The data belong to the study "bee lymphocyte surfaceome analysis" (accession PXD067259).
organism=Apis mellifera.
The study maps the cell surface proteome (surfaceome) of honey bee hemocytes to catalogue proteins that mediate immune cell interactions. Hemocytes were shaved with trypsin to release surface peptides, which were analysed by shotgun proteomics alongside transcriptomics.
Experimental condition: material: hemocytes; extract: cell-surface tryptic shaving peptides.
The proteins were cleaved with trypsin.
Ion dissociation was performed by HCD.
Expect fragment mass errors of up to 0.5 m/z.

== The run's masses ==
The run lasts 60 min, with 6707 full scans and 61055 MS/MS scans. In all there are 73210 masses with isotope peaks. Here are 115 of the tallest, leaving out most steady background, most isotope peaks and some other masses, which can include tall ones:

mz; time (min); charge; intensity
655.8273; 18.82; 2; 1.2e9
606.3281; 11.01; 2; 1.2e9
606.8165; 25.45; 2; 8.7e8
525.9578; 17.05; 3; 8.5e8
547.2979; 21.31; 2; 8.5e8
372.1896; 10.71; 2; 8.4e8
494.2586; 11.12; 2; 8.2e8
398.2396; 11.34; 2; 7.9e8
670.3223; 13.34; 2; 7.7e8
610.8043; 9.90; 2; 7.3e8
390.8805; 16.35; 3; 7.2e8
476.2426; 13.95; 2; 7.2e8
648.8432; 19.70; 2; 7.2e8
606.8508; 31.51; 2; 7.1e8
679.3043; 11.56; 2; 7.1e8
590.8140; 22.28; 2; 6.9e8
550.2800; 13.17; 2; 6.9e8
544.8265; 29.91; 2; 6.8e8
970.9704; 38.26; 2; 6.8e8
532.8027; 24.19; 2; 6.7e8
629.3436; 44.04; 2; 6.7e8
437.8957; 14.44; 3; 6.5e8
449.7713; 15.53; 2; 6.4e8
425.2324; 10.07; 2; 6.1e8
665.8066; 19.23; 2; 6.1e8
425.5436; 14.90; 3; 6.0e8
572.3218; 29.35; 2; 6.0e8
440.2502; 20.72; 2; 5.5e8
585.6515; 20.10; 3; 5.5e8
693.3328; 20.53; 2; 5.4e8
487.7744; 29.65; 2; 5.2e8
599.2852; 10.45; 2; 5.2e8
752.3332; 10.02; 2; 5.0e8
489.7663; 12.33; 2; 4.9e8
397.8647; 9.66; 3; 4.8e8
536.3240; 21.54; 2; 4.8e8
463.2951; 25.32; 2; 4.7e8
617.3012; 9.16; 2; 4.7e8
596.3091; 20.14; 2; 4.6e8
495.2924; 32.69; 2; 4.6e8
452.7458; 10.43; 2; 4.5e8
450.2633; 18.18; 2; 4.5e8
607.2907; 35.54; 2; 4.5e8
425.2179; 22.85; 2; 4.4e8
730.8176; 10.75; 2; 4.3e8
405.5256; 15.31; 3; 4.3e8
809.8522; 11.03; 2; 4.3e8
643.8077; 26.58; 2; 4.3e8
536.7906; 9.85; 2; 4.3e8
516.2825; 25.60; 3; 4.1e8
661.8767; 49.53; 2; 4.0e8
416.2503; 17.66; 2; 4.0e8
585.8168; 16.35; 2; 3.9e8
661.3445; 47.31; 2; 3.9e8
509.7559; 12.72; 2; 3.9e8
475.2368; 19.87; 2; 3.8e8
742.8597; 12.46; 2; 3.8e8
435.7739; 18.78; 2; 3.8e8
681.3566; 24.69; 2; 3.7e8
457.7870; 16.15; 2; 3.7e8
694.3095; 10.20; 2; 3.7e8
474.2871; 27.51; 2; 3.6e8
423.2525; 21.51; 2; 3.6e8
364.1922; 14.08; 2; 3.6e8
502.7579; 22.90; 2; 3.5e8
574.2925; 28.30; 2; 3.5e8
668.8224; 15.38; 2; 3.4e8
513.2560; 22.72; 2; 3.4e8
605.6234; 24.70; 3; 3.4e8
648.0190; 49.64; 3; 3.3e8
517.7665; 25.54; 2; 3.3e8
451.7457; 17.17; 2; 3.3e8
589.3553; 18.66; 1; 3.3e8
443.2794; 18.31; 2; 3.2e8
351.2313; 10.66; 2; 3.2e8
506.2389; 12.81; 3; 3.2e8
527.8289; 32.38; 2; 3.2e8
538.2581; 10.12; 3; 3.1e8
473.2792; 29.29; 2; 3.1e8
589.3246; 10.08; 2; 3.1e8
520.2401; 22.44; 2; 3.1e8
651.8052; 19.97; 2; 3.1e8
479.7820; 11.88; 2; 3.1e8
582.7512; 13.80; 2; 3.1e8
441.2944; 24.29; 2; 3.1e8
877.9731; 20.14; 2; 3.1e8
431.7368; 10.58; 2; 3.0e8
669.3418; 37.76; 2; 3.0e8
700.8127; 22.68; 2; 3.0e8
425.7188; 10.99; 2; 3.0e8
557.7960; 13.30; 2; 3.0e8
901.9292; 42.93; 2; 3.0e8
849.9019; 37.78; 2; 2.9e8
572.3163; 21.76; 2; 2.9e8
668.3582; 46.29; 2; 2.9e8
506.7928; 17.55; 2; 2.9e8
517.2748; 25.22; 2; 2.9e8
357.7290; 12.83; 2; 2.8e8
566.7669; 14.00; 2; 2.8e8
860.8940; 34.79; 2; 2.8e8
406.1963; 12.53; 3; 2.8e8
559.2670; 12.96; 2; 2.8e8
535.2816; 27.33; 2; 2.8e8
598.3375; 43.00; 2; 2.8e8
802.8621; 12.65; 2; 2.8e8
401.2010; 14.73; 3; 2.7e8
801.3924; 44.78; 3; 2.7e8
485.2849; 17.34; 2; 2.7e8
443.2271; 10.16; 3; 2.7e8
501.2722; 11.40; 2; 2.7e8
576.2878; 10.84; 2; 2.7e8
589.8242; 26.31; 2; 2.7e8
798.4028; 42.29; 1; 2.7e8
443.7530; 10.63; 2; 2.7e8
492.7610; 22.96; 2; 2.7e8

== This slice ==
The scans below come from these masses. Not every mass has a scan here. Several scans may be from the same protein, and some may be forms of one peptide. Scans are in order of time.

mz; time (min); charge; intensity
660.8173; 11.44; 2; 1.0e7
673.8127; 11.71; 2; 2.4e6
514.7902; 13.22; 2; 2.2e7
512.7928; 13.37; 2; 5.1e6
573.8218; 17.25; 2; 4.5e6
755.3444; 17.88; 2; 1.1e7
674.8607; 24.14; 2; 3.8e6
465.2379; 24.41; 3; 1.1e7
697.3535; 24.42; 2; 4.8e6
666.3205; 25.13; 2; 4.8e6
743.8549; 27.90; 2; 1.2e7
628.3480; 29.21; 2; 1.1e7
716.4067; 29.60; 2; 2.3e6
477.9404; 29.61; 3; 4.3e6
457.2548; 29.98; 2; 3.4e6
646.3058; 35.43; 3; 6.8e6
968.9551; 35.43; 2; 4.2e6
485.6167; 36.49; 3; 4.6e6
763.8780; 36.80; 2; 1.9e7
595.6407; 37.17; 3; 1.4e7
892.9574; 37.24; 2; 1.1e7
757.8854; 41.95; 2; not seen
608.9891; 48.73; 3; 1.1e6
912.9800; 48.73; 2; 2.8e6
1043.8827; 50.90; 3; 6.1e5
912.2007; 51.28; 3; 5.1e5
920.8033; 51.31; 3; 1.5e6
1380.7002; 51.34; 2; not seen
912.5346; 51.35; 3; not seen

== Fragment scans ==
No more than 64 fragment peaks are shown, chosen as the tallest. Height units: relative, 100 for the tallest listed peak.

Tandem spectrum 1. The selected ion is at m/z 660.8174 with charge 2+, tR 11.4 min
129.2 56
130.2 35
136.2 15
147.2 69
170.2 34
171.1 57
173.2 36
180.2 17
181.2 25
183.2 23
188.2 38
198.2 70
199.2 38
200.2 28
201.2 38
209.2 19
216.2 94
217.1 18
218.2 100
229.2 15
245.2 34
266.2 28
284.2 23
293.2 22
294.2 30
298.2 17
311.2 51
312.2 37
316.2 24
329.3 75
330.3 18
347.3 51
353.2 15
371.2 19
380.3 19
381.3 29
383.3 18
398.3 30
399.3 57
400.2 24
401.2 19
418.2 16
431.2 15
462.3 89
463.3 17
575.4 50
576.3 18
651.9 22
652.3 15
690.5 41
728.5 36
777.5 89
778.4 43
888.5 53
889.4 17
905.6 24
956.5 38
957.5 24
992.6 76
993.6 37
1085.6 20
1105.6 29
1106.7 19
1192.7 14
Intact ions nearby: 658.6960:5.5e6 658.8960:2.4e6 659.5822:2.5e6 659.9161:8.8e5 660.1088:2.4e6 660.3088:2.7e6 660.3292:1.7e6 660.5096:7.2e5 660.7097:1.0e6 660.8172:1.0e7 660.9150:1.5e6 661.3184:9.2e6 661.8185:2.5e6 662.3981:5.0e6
Candidate peptides:
#1 QSLSQSDIDEAK [99%]
Source protein: Presequence protease, mitochondrial (413657, A0A7M7H675)
Peak annotations: 129.2 is y1-H2O, 147.2 is y1, 188.2 is a2, 198.2 is b2-H2O, 216.2 is b2, 218.2 is y2, 311.2 is b3-H2O, 329.3 is b3, 347.3 is y3, 380.3 is y7-H2O++, 398.3 is b4-H2O, 399.3 is b4-NH3, 462.3 is y4, 463.3 is y4 13C, 575.4 is y5, 576.3 is y5 13C, 651.9 is prec-H2O++, 690.5 is y6, 777.5 is y7, 778.4 is y7 13C, 905.6 is y8, 956.5 is b9-H2O, 992.6 is y9, 993.6 is y9 13C, 1085.6 is b10-H2O, 1105.6 is y10, 1106.7 is y10 13C, 1192.7 is y11

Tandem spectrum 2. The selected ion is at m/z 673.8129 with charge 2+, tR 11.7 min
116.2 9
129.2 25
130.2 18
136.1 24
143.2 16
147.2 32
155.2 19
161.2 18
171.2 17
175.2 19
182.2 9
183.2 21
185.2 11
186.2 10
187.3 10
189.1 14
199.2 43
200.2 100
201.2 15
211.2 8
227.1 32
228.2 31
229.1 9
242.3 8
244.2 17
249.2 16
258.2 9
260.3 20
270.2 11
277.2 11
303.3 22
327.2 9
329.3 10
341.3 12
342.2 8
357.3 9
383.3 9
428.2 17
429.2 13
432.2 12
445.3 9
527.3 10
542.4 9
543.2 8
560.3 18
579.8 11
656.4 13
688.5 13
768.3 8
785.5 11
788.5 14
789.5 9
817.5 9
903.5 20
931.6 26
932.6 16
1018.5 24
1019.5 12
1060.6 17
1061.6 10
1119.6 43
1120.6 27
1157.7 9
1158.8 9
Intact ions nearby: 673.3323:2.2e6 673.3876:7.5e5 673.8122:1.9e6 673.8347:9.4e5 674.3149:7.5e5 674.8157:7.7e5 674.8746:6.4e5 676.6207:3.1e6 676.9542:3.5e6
Candidate peptides:
#1 NLTDDDIQEQR [99%]
Source protein: Presequence protease, mitochondrial (413657, A0A7M7H675)
Peak annotations: 175.2 is y1, 200.2 is a2, 211.2 is b2-NH3, 303.3 is y2, 329.3 is b3, 432.2 is y3, 542.4 is y4-H2O or b5-NH3, 560.3 is y4 or y9++, 656.4 is b6-H2O or y5-NH3, 788.5 is y6, 789.5 is y6 13C, 903.5 is y7, 1018.5 is y8, 1019.5 is y8 13C, 1119.6 is y9, 1120.6 is y9 13C

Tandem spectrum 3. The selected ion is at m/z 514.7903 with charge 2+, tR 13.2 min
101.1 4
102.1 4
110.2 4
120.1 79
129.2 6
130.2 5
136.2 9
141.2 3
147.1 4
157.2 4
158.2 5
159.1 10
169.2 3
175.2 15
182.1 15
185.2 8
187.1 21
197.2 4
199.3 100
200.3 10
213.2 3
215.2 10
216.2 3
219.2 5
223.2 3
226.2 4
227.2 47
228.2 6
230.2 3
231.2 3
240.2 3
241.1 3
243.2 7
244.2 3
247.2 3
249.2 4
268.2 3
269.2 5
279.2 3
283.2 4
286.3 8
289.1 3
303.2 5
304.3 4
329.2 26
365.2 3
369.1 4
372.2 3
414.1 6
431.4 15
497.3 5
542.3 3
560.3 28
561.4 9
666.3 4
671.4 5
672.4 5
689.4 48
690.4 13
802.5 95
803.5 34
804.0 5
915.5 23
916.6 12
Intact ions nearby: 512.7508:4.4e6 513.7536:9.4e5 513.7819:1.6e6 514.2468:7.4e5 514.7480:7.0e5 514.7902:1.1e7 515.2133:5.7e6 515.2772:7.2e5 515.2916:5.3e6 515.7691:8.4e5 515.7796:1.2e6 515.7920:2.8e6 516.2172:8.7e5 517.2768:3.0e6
Candidate peptides:
#1 ILLEEQQR [99%]
Source protein: Presequence protease, mitochondrial (413657, A0A7M7H675)
Peak annotations: 157.2 is y1-H2O, 158.2 is y1-NH3, 175.2 is y1, 199.3 is a2, 227.2 is b2, 286.3 is y2-NH3, 303.2 is y2, 431.4 is y3, 542.3 is y4-H2O, 560.3 is y4, 561.4 is y4 13C, 671.4 is y5-H2O, 672.4 is y5-NH3, 689.4 is y5, 690.4 is y5 13C, 802.5 is y6, 803.5 is y6 13C, 915.5 is y7, 916.6 is y7 13C

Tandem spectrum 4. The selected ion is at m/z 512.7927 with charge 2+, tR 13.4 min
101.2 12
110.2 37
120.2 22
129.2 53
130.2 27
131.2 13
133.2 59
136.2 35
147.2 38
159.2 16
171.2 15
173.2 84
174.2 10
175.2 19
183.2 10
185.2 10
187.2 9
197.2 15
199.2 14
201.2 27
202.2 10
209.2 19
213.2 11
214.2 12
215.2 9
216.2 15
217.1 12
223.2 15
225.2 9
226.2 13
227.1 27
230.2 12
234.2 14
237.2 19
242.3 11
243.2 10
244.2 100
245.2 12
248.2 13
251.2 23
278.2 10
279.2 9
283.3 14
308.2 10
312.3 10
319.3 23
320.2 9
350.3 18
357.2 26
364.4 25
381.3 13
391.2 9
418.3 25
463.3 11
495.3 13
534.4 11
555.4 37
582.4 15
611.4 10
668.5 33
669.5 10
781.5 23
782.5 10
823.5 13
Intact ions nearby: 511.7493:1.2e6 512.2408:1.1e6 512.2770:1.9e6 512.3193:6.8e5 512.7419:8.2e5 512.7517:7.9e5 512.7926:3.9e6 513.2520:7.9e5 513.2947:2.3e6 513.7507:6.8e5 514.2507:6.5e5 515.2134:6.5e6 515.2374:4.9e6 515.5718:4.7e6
Candidate peptides:
#1 DQLIHVATK [99%]
Source protein: Presequence protease, mitochondrial (413657, A0A7M7H675)
Peak annotations: 110.2 is imm(H), 129.2 is y1-H2O, 147.2 is y1, 216.2 is a2, 226.2 is b2-H2O, 227.1 is b2-NH3, 230.2 is y2-H2O, 244.2 is b2, 248.2 is y2, 278.2 is y5++, 319.3 is y3, 357.2 is b3, 418.3 is y4, 555.4 is y5, 668.5 is y6, 669.5 is y6 13C, 781.5 is y7, 782.5 is y7 13C

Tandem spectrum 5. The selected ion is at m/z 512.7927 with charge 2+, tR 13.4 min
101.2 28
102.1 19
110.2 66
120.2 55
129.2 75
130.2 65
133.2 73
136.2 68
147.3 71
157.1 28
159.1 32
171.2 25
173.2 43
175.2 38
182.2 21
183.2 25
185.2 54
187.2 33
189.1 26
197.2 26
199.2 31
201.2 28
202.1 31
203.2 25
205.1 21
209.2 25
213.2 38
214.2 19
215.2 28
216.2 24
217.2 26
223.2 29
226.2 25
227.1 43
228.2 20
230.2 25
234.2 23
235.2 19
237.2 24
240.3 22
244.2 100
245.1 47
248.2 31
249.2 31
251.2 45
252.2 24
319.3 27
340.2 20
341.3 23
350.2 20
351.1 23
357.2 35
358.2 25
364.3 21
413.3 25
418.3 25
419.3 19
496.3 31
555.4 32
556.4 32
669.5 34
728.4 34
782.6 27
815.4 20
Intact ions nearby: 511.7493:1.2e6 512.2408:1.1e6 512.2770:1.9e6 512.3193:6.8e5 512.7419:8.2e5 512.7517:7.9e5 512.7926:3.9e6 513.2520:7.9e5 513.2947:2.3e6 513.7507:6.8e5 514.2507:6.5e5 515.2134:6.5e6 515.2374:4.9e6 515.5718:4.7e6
The same precursor as scan 4 and at about the same time. Recurring here: that scan's b2, b3, y1, y2, y3, y4 and y5.
Candidate peptides:
#1 DQLIHVATK [99%]
Source protein: Presequence protease, mitochondrial (413657, A0A7M7H675)
Peak annotations: 110.2 is imm(H), 129.2 is y1-H2O, 147.3 is y1, 226.2 is b2-H2O, 227.1 is b2-NH3, 230.2 is y2-H2O, 244.2 is b2, 248.2 is y2, 319.3 is y3, 340.2 is b3-NH3, 357.2 is b3, 418.3 is y4, 555.4 is y5

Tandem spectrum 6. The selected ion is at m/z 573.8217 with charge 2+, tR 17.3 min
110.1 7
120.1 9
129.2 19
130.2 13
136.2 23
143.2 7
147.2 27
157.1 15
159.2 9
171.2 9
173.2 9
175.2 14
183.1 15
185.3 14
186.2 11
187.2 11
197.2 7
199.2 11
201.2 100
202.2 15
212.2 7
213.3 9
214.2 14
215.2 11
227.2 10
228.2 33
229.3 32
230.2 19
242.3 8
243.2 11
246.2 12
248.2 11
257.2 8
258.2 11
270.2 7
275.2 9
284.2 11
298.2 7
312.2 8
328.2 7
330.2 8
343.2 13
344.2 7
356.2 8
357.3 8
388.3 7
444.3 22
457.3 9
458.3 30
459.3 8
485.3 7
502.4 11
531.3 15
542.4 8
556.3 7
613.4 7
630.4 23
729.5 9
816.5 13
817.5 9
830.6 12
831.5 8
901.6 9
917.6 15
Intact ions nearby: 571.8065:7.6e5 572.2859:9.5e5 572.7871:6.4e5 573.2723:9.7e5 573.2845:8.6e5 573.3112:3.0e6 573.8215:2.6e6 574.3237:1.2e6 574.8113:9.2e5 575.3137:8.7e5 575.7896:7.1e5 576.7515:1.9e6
Candidate peptides:
#1 SSAASLVSPVTK [99%]
Source protein: Presequence protease, mitochondrial (413657, A0A7M7H675)
Peak annotations: 129.2 is y1-H2O, 147.2 is y1 or a2, 157.1 is b2-H2O, 175.2 is b2, 228.2 is b3-H2O, 246.2 is b3, 248.2 is y2, 330.2 is y3-NH3, 444.3 is y4, 531.3 is y5, 613.4 is y6-NH3, 630.4 is y6, 830.6 is y8, 831.5 is y8 13C, 901.6 is y9

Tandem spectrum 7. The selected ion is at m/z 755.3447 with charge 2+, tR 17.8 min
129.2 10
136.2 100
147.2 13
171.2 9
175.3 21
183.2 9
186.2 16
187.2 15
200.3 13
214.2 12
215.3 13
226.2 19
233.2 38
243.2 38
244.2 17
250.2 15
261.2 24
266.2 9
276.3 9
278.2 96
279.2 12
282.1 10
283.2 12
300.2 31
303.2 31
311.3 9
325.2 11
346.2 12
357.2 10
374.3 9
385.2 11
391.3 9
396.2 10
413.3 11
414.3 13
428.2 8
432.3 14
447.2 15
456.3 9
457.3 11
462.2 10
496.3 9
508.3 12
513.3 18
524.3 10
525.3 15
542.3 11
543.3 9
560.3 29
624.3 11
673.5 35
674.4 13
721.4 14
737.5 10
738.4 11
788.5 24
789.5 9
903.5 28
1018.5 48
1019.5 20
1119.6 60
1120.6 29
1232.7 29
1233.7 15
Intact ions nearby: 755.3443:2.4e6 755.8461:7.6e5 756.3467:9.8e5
Relative to scan 2, this peptide measures about 163.06 Da heavier. Shared peaks include scan 2's y1, y2, y3, y6, y7, y8 and y9.
Candidate peptides:
#1 YNLTDDDIQEQR [99%]
Source protein: Presequence protease, mitochondrial (413657, A0A7M7H675)
Peak annotations: 175.3 is y1, 250.2 is a2, 261.2 is b2-NH3, 278.2 is b2, 303.2 is y2, 374.3 is b3-NH3, 391.3 is b3, 414.3 is y3-H2O, 432.3 is y3, 542.3 is y4-H2O, 560.3 is y4 or y9++, 673.5 is y5, 674.4 is y5 13C, 788.5 is y6, 789.5 is y6 13C, 903.5 is y7, 1018.5 is y8, 1019.5 is y8 13C, 1119.6 is y9, 1120.6 is y9 13C, 1232.7 is y10, 1233.7 is y10 13C

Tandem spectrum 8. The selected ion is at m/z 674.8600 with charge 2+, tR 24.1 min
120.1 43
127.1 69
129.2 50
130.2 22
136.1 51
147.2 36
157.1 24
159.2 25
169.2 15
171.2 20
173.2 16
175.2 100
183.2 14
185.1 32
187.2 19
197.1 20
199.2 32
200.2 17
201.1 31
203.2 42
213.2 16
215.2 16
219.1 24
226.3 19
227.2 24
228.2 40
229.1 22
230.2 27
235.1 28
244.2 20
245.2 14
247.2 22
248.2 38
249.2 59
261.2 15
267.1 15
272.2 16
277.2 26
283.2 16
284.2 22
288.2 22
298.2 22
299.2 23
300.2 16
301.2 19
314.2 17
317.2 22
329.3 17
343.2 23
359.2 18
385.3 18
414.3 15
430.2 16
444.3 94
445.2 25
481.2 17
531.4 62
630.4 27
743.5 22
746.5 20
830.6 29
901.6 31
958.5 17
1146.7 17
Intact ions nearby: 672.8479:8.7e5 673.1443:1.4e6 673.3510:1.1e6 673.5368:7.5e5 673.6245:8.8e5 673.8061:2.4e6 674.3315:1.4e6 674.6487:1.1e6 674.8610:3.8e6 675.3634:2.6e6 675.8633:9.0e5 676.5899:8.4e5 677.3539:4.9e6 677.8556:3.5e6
Relative to scan 6, the neutral mass is about 202.08 Da heavier. The peaks in common include that scan's y2, y4, y5, y6, y8 and y9.
Candidate peptides:
#1 AMSSAASLVSPVTK [99%]
Source protein: Presequence protease, mitochondrial (413657, A0A7M7H675)
Peak annotations: 129.2 is y1-H2O, 147.2 is y1, 175.2 is a2, 185.1 is b2-H2O, 203.2 is b2, 230.2 is y2-H2O, 248.2 is y2, 272.2 is b3-H2O, 329.3 is y3-H2O, 359.2 is b4-H2O, 430.2 is b5-H2O, 444.3 is y4, 445.2 is y4 13C, 531.4 is y5, 630.4 is y6, 743.5 is y7, 830.6 is y8, 901.6 is y9, 1146.7 is y12

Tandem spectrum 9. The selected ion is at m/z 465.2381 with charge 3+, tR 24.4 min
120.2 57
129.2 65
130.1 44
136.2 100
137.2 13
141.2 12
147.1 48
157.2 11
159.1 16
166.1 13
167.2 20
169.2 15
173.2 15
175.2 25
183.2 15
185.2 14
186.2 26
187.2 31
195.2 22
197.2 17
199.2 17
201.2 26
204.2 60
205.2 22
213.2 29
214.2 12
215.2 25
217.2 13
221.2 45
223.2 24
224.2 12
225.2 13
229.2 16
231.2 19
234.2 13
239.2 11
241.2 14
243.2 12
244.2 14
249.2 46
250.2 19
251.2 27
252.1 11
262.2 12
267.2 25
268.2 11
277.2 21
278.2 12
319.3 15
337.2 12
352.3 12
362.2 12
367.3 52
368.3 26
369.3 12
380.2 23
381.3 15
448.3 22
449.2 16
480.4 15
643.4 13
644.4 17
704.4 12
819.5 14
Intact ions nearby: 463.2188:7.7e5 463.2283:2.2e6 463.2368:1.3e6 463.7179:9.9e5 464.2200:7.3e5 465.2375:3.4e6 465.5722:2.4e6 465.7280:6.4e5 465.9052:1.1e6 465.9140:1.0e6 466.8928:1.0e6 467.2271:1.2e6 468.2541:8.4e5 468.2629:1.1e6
Candidate peptides:
#1 EEIEHIYIYGK [98%]
Source protein: Presequence protease, mitochondrial (413657, A0A7M7H675)
Peak annotations: 129.2 is y1-H2O, 136.2 is imm(Y), 147.1 is y1, 186.2 is y2-H2O, 204.2 is y2, 231.2 is a2, 367.3 is y3, 480.4 is y4, 643.4 is y5

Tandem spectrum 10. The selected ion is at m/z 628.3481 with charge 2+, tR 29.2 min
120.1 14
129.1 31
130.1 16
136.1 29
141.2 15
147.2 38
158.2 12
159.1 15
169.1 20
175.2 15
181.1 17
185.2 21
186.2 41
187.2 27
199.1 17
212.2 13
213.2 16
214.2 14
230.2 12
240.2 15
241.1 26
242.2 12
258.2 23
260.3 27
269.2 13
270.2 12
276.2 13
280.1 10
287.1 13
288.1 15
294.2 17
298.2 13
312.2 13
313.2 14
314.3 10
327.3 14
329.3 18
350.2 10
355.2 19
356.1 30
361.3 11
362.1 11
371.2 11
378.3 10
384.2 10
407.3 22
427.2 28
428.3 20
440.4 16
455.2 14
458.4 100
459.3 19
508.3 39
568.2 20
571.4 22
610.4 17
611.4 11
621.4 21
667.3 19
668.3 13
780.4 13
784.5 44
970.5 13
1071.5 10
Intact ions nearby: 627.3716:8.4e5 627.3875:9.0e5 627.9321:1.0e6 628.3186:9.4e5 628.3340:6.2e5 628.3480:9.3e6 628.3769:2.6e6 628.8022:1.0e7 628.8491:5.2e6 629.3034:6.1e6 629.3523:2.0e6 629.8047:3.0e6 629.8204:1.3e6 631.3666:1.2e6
Candidate peptides:
#1 QEDVNVLPTLK [99%]
Source protein: Presequence protease, mitochondrial (413657, A0A7M7H675)
Peak annotations: 129.1 is y1-H2O, 147.2 is y1, 230.2 is a2, 240.2 is b2-H2O, 241.1 is b2-NH3, 258.2 is b2, 260.3 is y2, 355.2 is b3-H2O, 356.1 is b3-NH3, 361.3 is y3, 440.4 is y4-H2O, 455.2 is b4-NH3, 458.4 is y4, 459.3 is y4 13C, 568.2 is b5-H2O, 571.4 is y5, 667.3 is b6-H2O, 780.4 is b7-H2O, 784.5 is y7

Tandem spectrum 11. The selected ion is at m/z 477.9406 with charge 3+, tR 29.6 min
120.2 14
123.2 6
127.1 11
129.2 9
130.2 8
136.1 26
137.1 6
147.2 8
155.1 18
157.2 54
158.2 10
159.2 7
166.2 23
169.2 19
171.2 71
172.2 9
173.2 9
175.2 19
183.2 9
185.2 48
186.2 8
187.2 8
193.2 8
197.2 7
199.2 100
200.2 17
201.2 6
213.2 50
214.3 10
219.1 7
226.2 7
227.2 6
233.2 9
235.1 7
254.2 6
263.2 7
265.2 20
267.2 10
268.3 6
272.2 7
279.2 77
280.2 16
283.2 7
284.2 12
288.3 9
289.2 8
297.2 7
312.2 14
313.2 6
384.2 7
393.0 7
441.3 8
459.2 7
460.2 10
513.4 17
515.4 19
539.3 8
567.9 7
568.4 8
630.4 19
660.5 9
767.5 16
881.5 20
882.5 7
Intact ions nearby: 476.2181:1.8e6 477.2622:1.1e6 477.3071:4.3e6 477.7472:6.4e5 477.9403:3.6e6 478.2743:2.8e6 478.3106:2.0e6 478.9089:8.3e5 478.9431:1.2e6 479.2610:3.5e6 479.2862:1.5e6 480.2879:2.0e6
Candidate peptides:
#1 ALIGPVNHDLLNR [99%]
Source protein: Presequence protease, mitochondrial (413657, A0A7M7H675)
Peak annotations: 157.2 is a2 or y1-H2O, 175.2 is y1, 185.2 is b2, 267.2 is b6-H2O++, 272.2 is y2-NH3, 289.2 is y2, 441.3 is y7++, 459.2 is b9++, 515.4 is y4, 539.3 is y9++, 567.9 is y10++, 630.4 is y5, 767.5 is y6, 881.5 is y7, 882.5 is y7 13C

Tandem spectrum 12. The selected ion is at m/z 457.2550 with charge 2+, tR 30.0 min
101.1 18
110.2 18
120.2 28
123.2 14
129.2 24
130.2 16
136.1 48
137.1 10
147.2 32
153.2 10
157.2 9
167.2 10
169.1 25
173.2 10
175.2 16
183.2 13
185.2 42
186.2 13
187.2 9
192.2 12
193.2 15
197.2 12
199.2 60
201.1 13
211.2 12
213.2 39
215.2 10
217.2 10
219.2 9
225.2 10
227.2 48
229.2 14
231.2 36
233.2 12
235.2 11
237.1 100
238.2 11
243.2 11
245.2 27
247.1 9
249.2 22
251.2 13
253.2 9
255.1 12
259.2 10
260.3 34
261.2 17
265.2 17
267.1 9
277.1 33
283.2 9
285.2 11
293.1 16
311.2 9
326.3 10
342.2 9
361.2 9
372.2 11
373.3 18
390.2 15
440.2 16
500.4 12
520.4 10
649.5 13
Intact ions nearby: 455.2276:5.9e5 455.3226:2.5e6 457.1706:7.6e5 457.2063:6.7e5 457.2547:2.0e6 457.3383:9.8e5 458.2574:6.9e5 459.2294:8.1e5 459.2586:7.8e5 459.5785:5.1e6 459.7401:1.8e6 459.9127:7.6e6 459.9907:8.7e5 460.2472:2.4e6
Candidate peptides:
#1 TYEFLLK [98%]
Source protein: Presequence protease, mitochondrial (413657, A0A7M7H675)
Peak annotations: 120.2 is imm(F), 129.2 is y1-H2O, 136.1 is imm(Y), 147.2 is y1, 237.1 is a2, 247.1 is b2-H2O, 260.3 is y2, 265.2 is b2, 373.3 is y3, 520.4 is y4, 649.5 is y5

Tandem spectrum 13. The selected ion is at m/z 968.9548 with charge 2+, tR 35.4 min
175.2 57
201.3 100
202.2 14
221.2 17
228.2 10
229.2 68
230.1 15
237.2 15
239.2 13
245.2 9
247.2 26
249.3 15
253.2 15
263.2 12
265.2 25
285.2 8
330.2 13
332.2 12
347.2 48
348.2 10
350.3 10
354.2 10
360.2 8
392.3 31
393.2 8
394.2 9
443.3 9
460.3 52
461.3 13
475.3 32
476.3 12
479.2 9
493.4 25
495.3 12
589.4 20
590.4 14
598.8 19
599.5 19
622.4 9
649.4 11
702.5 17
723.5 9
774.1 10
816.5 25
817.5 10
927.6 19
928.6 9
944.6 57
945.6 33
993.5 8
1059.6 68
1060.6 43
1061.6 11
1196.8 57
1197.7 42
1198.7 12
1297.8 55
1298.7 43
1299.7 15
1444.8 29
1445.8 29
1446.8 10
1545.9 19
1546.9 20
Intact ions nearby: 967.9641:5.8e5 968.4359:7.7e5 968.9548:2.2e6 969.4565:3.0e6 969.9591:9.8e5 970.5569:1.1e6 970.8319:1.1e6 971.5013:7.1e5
Candidate peptides:
#1 DIYTFTHDQNLEIGDR [99%]
Source protein: Presequence protease, mitochondrial (413657, A0A7M7H675)
Peak annotations: 175.2 is y1, 201.3 is a2, 229.2 is b2, 330.2 is y3-NH3, 347.2 is y3, 392.3 is b3, 393.2 is b3 13C, 443.3 is y4-NH3, 460.3 is y4, 461.3 is y4 13C, 475.3 is b4-H2O, 476.3 is b4-H2O 13C, 493.4 is b4, 589.4 is y5, 598.8 is y10++, 622.4 is b5-H2O, 649.4 is y11++, 702.5 is y6, 723.5 is b6-H2O, 816.5 is y7, 817.5 is y7 13C, 927.6 is y8-NH3, 928.6 is y8-NH3 13C, 944.6 is y8, 945.6 is y8 13C, 993.5 is b8, 1059.6 is y9, 1060.6 is y9 13C, 1196.8 is y10, 1197.7 is y10 13C, 1297.8 is y11, 1298.7 is y11 13C, 1444.8 is y12, 1445.8 is y12 13C, 1545.9 is y13, 1546.9 is y13 13C

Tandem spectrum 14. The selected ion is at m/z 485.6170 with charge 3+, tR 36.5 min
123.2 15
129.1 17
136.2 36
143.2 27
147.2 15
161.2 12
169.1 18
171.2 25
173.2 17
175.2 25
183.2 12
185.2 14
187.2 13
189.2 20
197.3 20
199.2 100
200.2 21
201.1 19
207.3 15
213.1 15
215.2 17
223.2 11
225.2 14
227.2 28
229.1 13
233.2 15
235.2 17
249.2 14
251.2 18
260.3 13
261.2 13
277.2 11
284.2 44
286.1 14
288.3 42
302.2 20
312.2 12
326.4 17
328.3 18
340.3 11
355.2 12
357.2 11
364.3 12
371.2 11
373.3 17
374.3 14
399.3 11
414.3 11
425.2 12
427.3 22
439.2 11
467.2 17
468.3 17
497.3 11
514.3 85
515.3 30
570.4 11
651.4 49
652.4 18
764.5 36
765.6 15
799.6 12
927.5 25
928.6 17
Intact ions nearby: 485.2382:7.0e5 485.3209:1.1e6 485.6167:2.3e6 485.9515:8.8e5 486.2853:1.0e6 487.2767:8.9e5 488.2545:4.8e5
Candidate peptides:
#1 LITSLYLHPEIR [99%]
Source protein: Presequence protease, mitochondrial (413657, A0A7M7H675)
Peak annotations: 136.2 is imm(Y), 175.2 is y1, 199.2 is a2, 227.2 is b2, 288.3 is y2, 326.4 is y5++, 328.3 is b3, 399.3 is y3-H2O, 497.3 is y4-NH3, 514.3 is y4, 515.3 is y4 13C, 651.4 is y5, 652.4 is y5 13C, 764.5 is y6, 765.6 is y6 13C, 927.5 is y7, 928.6 is y7 13C

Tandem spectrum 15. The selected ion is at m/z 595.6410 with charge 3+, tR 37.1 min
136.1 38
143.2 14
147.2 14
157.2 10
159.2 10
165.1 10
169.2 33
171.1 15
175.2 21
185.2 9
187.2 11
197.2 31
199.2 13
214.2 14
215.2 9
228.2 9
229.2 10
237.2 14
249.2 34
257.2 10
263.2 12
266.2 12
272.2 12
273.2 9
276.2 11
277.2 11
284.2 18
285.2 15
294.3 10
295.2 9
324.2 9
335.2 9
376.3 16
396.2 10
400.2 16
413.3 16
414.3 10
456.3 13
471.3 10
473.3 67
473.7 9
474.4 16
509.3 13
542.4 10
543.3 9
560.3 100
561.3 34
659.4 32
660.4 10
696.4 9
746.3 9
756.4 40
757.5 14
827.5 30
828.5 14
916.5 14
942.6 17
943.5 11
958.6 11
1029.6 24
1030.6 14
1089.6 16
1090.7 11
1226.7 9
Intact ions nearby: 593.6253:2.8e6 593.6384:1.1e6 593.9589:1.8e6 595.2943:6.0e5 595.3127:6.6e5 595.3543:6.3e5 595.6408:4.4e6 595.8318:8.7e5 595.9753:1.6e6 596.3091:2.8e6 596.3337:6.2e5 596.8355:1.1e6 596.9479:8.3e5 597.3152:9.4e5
Candidate peptides:
#1 LGIFQHFDAPVSPSNR [99%]
Source protein: Presequence protease, mitochondrial (413657, A0A7M7H675)
Peak annotations: 143.2 is a2, 157.2 is y1-H2O, 171.1 is b2, 175.2 is y1, 237.2 is y4++, 266.2 is b3-H2O, 272.2 is y2-NH3, 284.2 is b3, 376.3 is y3, 413.3 is b4-H2O, 473.3 is y4, 542.4 is b5-NH3 or y5-H2O, 560.3 is y5, 561.3 is y5 13C, 659.4 is y6, 660.4 is y6 13C, 696.4 is b6, 756.4 is y7, 757.5 is y7 13C, 827.5 is y8, 828.5 is y8 13C, 942.6 is y9, 943.5 is y9 13C, 958.6 is b8, 1029.6 is b9, 1030.6 is b9 13C, 1089.6 is y10, 1090.7 is y10 13C, 1226.7 is y11

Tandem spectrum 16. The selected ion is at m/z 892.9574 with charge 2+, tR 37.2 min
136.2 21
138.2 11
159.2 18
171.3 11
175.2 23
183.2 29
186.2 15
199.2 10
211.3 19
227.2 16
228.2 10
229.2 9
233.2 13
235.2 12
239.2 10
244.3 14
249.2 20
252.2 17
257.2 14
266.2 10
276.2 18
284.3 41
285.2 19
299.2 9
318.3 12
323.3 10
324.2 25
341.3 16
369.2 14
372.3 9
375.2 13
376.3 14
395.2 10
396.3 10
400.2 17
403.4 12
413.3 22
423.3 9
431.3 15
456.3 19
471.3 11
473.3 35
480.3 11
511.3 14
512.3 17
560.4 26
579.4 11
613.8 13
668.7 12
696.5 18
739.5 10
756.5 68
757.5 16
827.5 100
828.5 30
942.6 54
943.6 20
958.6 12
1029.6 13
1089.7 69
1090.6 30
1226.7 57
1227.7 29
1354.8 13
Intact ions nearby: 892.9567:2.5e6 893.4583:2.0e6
Same neutral mass as scan 15, at another charge and at about the same time. Recurring here: scan 15's y3, y4, y5, y7, y8, y9, y10 and y11.
Candidate peptides:
#1 LGIFQHFDAPVSPSNR [99%]
Source protein: Presequence protease, mitochondrial (413657, A0A7M7H675)
Peak annotations: 171.3 is b2, 175.2 is y1, 266.2 is b3-H2O, 284.3 is b3, 376.3 is y3, 403.4 is a4, 413.3 is b4-H2O, 431.3 is b4, 456.3 is y4-NH3, 473.3 is y4, 560.4 is y5, 696.5 is b6, 739.5 is y7-NH3, 756.5 is y7, 757.5 is y7 13C, 827.5 is y8, 828.5 is y8 13C, 942.6 is y9, 943.6 is y9 13C, 958.6 is b8, 1029.6 is b9, 1089.7 is y10, 1090.6 is y10 13C, 1226.7 is y11, 1227.7 is y11 13C, 1354.8 is y12

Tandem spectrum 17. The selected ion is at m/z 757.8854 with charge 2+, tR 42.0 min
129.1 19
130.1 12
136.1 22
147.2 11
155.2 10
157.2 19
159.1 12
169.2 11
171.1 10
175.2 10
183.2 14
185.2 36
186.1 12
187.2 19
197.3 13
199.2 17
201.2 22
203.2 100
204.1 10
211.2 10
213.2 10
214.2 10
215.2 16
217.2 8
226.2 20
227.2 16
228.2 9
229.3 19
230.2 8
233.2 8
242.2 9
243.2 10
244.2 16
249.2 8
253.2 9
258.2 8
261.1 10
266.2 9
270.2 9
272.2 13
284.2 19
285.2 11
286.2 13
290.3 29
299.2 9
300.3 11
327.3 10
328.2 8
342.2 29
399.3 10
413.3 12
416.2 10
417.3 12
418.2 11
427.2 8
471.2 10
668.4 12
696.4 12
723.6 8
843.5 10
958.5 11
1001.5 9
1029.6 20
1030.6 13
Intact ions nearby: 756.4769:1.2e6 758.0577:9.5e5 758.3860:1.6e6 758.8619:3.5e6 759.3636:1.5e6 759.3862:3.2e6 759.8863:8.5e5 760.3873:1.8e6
Against scan 16, this peptide measures about 270.14 Da lighter. Shared peaks include that scan's b2, b3, b6, b8 and b9. Shifted by that mass: that scan's y4 to 203.2 (y2 here), y5 to 290.3 (y3 here).
Candidate peptides:
#1 LGIFQHFDAPVSPS [99%]
Source protein: Presequence protease, mitochondrial (413657, A0A7M7H675)
Peak annotations: 171.1 is b2, 185.2 is y2-H2O, 203.2 is y2, 266.2 is b3-H2O, 272.2 is y3-H2O, 284.2 is b3, 290.3 is y3, 413.3 is b4-H2O, 668.4 is a6, 696.4 is b6, 843.5 is b7, 958.5 is b8, 1029.6 is b9, 1030.6 is b9 13C

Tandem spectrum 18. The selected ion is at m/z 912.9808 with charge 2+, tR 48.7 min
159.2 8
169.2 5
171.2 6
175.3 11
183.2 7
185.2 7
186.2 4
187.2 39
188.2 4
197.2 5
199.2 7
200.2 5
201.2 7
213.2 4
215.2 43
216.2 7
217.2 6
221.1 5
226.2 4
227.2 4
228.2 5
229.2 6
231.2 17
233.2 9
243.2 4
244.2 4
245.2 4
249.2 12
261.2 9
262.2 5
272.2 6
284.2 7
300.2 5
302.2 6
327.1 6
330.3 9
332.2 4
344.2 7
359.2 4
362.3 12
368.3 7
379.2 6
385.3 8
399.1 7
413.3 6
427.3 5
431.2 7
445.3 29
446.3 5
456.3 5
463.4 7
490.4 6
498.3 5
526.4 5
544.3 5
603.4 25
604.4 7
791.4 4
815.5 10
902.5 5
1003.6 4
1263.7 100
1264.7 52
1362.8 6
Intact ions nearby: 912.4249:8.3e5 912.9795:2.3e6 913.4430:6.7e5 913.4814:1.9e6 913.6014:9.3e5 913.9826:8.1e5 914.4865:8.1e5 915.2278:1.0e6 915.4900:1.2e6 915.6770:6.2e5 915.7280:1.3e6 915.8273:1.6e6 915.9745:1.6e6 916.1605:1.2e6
Candidate peptides:
#1 TIFTVPYTSPDFAPLR [99%]
Source protein: Presequence protease, mitochondrial (413657, A0A7M7H675)
Peak annotations: 175.3 is y1, 187.2 is a2, 197.2 is b2-H2O, 215.2 is b2, 344.2 is b3-H2O, 362.3 is b3, 368.3 is y3-NH3, 385.3 is y3, 445.3 is b4-H2O, 456.3 is y4, 463.4 is b4, 544.3 is b5-H2O, 603.4 is y5, 604.4 is y5 13C, 815.5 is y7, 902.5 is y8, 1003.6 is y9, 1263.7 is y11, 1264.7 is y11 13C, 1362.8 is y12

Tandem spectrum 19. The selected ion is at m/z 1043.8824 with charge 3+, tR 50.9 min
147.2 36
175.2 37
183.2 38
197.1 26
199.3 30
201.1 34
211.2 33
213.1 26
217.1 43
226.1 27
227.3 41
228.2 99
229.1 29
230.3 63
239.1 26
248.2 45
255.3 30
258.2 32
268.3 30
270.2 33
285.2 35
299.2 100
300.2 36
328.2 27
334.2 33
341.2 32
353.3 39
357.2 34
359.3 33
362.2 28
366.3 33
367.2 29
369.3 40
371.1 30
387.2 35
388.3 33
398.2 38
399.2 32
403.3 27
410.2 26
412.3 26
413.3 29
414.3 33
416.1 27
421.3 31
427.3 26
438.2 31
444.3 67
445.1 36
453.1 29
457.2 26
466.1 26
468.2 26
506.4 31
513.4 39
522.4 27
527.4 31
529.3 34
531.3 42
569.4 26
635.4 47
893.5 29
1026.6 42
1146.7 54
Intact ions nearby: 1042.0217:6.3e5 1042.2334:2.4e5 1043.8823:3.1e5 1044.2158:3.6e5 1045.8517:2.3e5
Candidate peptides:
#1 INAVDLINGIADLGHTYAMSSAASLVSPVTK selected as M+1 [90%]
Source protein: Presequence protease, mitochondrial (413657, A0A7M7H675)
Peak annotations: 147.2 is y1, 228.2 is b2, 248.2 is y2, 299.2 is b3, 398.2 is b4, 427.3 is y4-NH3 or b8++, 444.3 is y4, 513.4 is b5, 531.3 is y5, 893.5 is b9-NH3, 1146.7 is y12

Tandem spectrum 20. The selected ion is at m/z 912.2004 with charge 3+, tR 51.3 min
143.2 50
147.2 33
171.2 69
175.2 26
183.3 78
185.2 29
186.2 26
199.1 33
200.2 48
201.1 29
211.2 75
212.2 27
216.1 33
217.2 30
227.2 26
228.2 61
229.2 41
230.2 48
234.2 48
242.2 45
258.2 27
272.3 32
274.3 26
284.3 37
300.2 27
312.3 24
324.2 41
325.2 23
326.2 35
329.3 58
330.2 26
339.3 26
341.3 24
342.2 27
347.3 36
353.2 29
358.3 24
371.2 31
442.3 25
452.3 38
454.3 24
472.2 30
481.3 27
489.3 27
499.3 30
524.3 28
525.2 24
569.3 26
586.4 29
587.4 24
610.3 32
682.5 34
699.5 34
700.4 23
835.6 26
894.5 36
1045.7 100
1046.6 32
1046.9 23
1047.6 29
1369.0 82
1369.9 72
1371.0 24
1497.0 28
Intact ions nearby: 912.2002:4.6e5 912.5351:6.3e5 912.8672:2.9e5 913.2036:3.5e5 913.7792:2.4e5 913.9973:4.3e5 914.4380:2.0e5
Candidate peptides:
#1 GILNTQGLAQELKPLLPLFNNIISK [99%]
Source protein: Presequence protease, mitochondrial (413657, A0A7M7H675)
Peak annotations: 143.2 is a2, 147.2 is y1, 171.2 is b2, 234.2 is y2, 284.3 is b3, 347.3 is y3, 442.3 is y4-H2O, 481.3 is b5-H2O, 499.3 is b5, 835.6 is y7, 894.5 is b17++, 1045.7 is y9, 1046.6 is y9 13C, 1369.0 is y12, 1369.9 is y12 13C, 1497.0 is y13

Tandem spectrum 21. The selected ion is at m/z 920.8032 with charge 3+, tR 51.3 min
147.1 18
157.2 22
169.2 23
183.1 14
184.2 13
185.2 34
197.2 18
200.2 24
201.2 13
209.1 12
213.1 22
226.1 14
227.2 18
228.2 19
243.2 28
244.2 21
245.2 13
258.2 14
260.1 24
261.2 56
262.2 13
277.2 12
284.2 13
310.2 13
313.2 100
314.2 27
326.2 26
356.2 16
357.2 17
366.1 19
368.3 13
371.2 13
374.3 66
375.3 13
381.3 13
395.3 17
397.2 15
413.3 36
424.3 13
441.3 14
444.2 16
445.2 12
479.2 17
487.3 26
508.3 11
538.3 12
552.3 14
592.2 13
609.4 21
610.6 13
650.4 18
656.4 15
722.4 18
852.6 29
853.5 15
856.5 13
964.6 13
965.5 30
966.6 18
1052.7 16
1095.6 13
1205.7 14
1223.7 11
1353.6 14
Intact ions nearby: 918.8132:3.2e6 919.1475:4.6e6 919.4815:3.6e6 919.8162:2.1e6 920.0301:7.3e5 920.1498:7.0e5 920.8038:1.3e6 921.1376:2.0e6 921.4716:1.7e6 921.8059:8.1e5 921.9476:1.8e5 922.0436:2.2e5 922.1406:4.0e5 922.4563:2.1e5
Candidate peptides:
#1 IAQMPDLSPVLNQMQEISDYILNK [99%]
Source protein: Presequence protease, mitochondrial (413657, A0A7M7H675)
Peak annotations: 147.1 is y1, 157.2 is a2 or b3++, 185.2 is b2, 243.2 is y2-H2O, 261.2 is y2, 313.2 is b3, 357.2 is y3-NH3, 374.3 is y3, 375.3 is y3 13C, 444.2 is b4, 487.3 is y4, 650.4 is y5, 656.4 is b6, 852.6 is y7, 853.5 is y7 13C, 856.5 is b8, 965.5 is y8, 966.6 is y8 13C, 1205.7 is y10-NH3, 1353.6 is y11

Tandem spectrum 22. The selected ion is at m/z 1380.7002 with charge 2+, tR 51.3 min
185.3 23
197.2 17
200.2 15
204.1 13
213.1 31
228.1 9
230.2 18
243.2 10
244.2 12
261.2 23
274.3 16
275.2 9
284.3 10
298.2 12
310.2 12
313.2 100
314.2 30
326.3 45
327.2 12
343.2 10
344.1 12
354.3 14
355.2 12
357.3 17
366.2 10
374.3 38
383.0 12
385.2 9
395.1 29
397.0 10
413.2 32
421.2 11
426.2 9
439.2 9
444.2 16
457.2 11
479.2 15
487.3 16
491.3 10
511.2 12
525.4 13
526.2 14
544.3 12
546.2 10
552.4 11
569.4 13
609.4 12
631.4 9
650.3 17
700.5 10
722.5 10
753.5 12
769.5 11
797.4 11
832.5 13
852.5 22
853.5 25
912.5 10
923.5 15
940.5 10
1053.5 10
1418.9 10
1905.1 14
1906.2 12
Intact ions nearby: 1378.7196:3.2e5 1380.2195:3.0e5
Same neutral mass as scan 21, in a different charge state and at about the same time. Shared peaks include scan 21's b2, b3, b4, y2, y3, y4, y5 and y7.
Candidate peptides:
#1 IAQMPDLSPVLNQMQEISDYILNK [90%]
Source protein: Presequence protease, mitochondrial (413657, A0A7M7H675)
Peak annotations: 185.3 is b2, 243.2 is y2-H2O, 244.2 is y2-NH3, 261.2 is y2, 313.2 is b3, 357.3 is y3-NH3, 374.3 is y3, 426.2 is b4-H2O, 444.2 is b4, 487.3 is y4, 650.3 is y5, 769.5 is b7, 852.5 is y7, 1905.1 is y16, 1906.2 is y16 13C

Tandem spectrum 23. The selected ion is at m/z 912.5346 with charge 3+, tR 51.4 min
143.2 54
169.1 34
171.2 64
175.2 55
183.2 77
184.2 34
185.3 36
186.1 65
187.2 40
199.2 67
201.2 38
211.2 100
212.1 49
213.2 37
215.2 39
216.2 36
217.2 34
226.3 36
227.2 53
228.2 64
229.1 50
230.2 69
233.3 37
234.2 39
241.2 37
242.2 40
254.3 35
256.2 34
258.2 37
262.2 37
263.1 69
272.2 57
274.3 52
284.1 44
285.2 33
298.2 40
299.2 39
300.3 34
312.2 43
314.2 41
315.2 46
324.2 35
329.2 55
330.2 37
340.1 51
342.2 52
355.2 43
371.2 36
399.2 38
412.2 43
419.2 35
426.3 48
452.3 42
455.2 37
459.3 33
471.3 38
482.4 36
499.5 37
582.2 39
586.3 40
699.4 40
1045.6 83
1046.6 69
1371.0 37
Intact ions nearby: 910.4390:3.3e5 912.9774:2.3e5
Candidate peptides:
#1 GILNTQGLAQELKPLLPLFNNIISK selected as M+1 [65%]
Source protein: Presequence protease, mitochondrial (413657, A0A7M7H675), if the peptide is right
Peak annotations: 143.2 is a2, 171.2 is b2, 234.2 is y2, 256.2 is a3, 284.1 is b3, 1045.6 is y9, 1046.6 is y9 13C

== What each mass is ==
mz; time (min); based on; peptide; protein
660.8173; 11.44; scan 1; QSLSQSDIDEAK; Presequence protease, mitochondrial (A0A7M7H675)
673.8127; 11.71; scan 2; NLTDDDIQEQR; Presequence protease, mitochondrial (A0A7M7H675)
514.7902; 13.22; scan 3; ILLEEQQR; Presequence protease, mitochondrial (A0A7M7H675)
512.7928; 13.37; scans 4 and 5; DQLIHVATK; Presequence protease, mitochondrial (A0A7M7H675)
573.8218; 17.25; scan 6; SSAASLVSPVTK; Presequence protease, mitochondrial (A0A7M7H675)
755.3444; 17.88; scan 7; YNLTDDDIQEQR; Presequence protease, mitochondrial (A0A7M7H675)
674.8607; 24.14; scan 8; AMSSAASLVSPVTK; Presequence protease, mitochondrial (A0A7M7H675)
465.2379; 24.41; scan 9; EEIEHIYIYGK; Presequence protease, mitochondrial (A0A7M7H675)
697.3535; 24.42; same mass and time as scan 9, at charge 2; EEIEHIYIYGK; Presequence protease, mitochondrial (A0A7M7H675)
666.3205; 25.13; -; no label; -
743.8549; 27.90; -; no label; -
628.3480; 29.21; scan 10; QEDVNVLPTLK; Presequence protease, mitochondrial (A0A7M7H675)
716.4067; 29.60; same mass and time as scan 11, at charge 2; ALIGPVNHDLLNR; Presequence protease, mitochondrial (A0A7M7H675)
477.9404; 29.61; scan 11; ALIGPVNHDLLNR; Presequence protease, mitochondrial (A0A7M7H675)
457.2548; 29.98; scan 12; TYEFLLK; Presequence protease, mitochondrial (A0A7M7H675)
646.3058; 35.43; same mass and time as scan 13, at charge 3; DIYTFTHDQNLEIGDR; Presequence protease, mitochondrial (A0A7M7H675)
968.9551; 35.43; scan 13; DIYTFTHDQNLEIGDR; Presequence protease, mitochondrial (A0A7M7H675)
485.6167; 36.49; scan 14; LITSLYLHPEIR; Presequence protease, mitochondrial (A0A7M7H675)
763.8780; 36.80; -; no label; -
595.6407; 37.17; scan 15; LGIFQHFDAPVSPSNR; Presequence protease, mitochondrial (A0A7M7H675)
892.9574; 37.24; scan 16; LGIFQHFDAPVSPSNR; Presequence protease, mitochondrial (A0A7M7H675)
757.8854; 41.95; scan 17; LGIFQHFDAPVSPS; Presequence protease, mitochondrial (A0A7M7H675)
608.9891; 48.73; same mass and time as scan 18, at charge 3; TIFTVPYTSPDFAPLR; Presequence protease, mitochondrial (A0A7M7H675)
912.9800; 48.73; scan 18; TIFTVPYTSPDFAPLR; Presequence protease, mitochondrial (A0A7M7H675)
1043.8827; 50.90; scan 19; INAVDLINGIADLGHTYAMSSAASLVSPVTK selected as M+1; Presequence protease, mitochondrial (A0A7M7H675)
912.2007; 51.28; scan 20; GILNTQGLAQELKPLLPLFNNIISK; Presequence protease, mitochondrial (A0A7M7H675)
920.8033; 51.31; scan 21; IAQMPDLSPVLNQMQEISDYILNK; Presequence protease, mitochondrial (A0A7M7H675)
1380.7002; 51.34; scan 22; IAQMPDLSPVLNQMQEISDYILNK; Presequence protease, mitochondrial (A0A7M7H675)
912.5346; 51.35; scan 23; GILNTQGLAQELKPLLPLFNNIISK selected as M+1 (uncertain); Presequence protease, mitochondrial (A0A7M7H675), if the peptide is right

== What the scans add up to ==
- Scans 1, 2, 3, 4, 5, 6, 7, 8, 9, 10, 11, 12, 13, 14, 15, 16, 17, 18, 19, 20, 21 and 22: 19 peptides of Presequence protease, mitochondrial (413657, A0A7M7H675). These scans cover residues 542-571, 609-633, 714-744, 761-784, 818-833, 849-864, 869-880, 918-952, 959-970, 979-987 and 1001-1013 of its 1033 residues. Scan 23 may belong here too.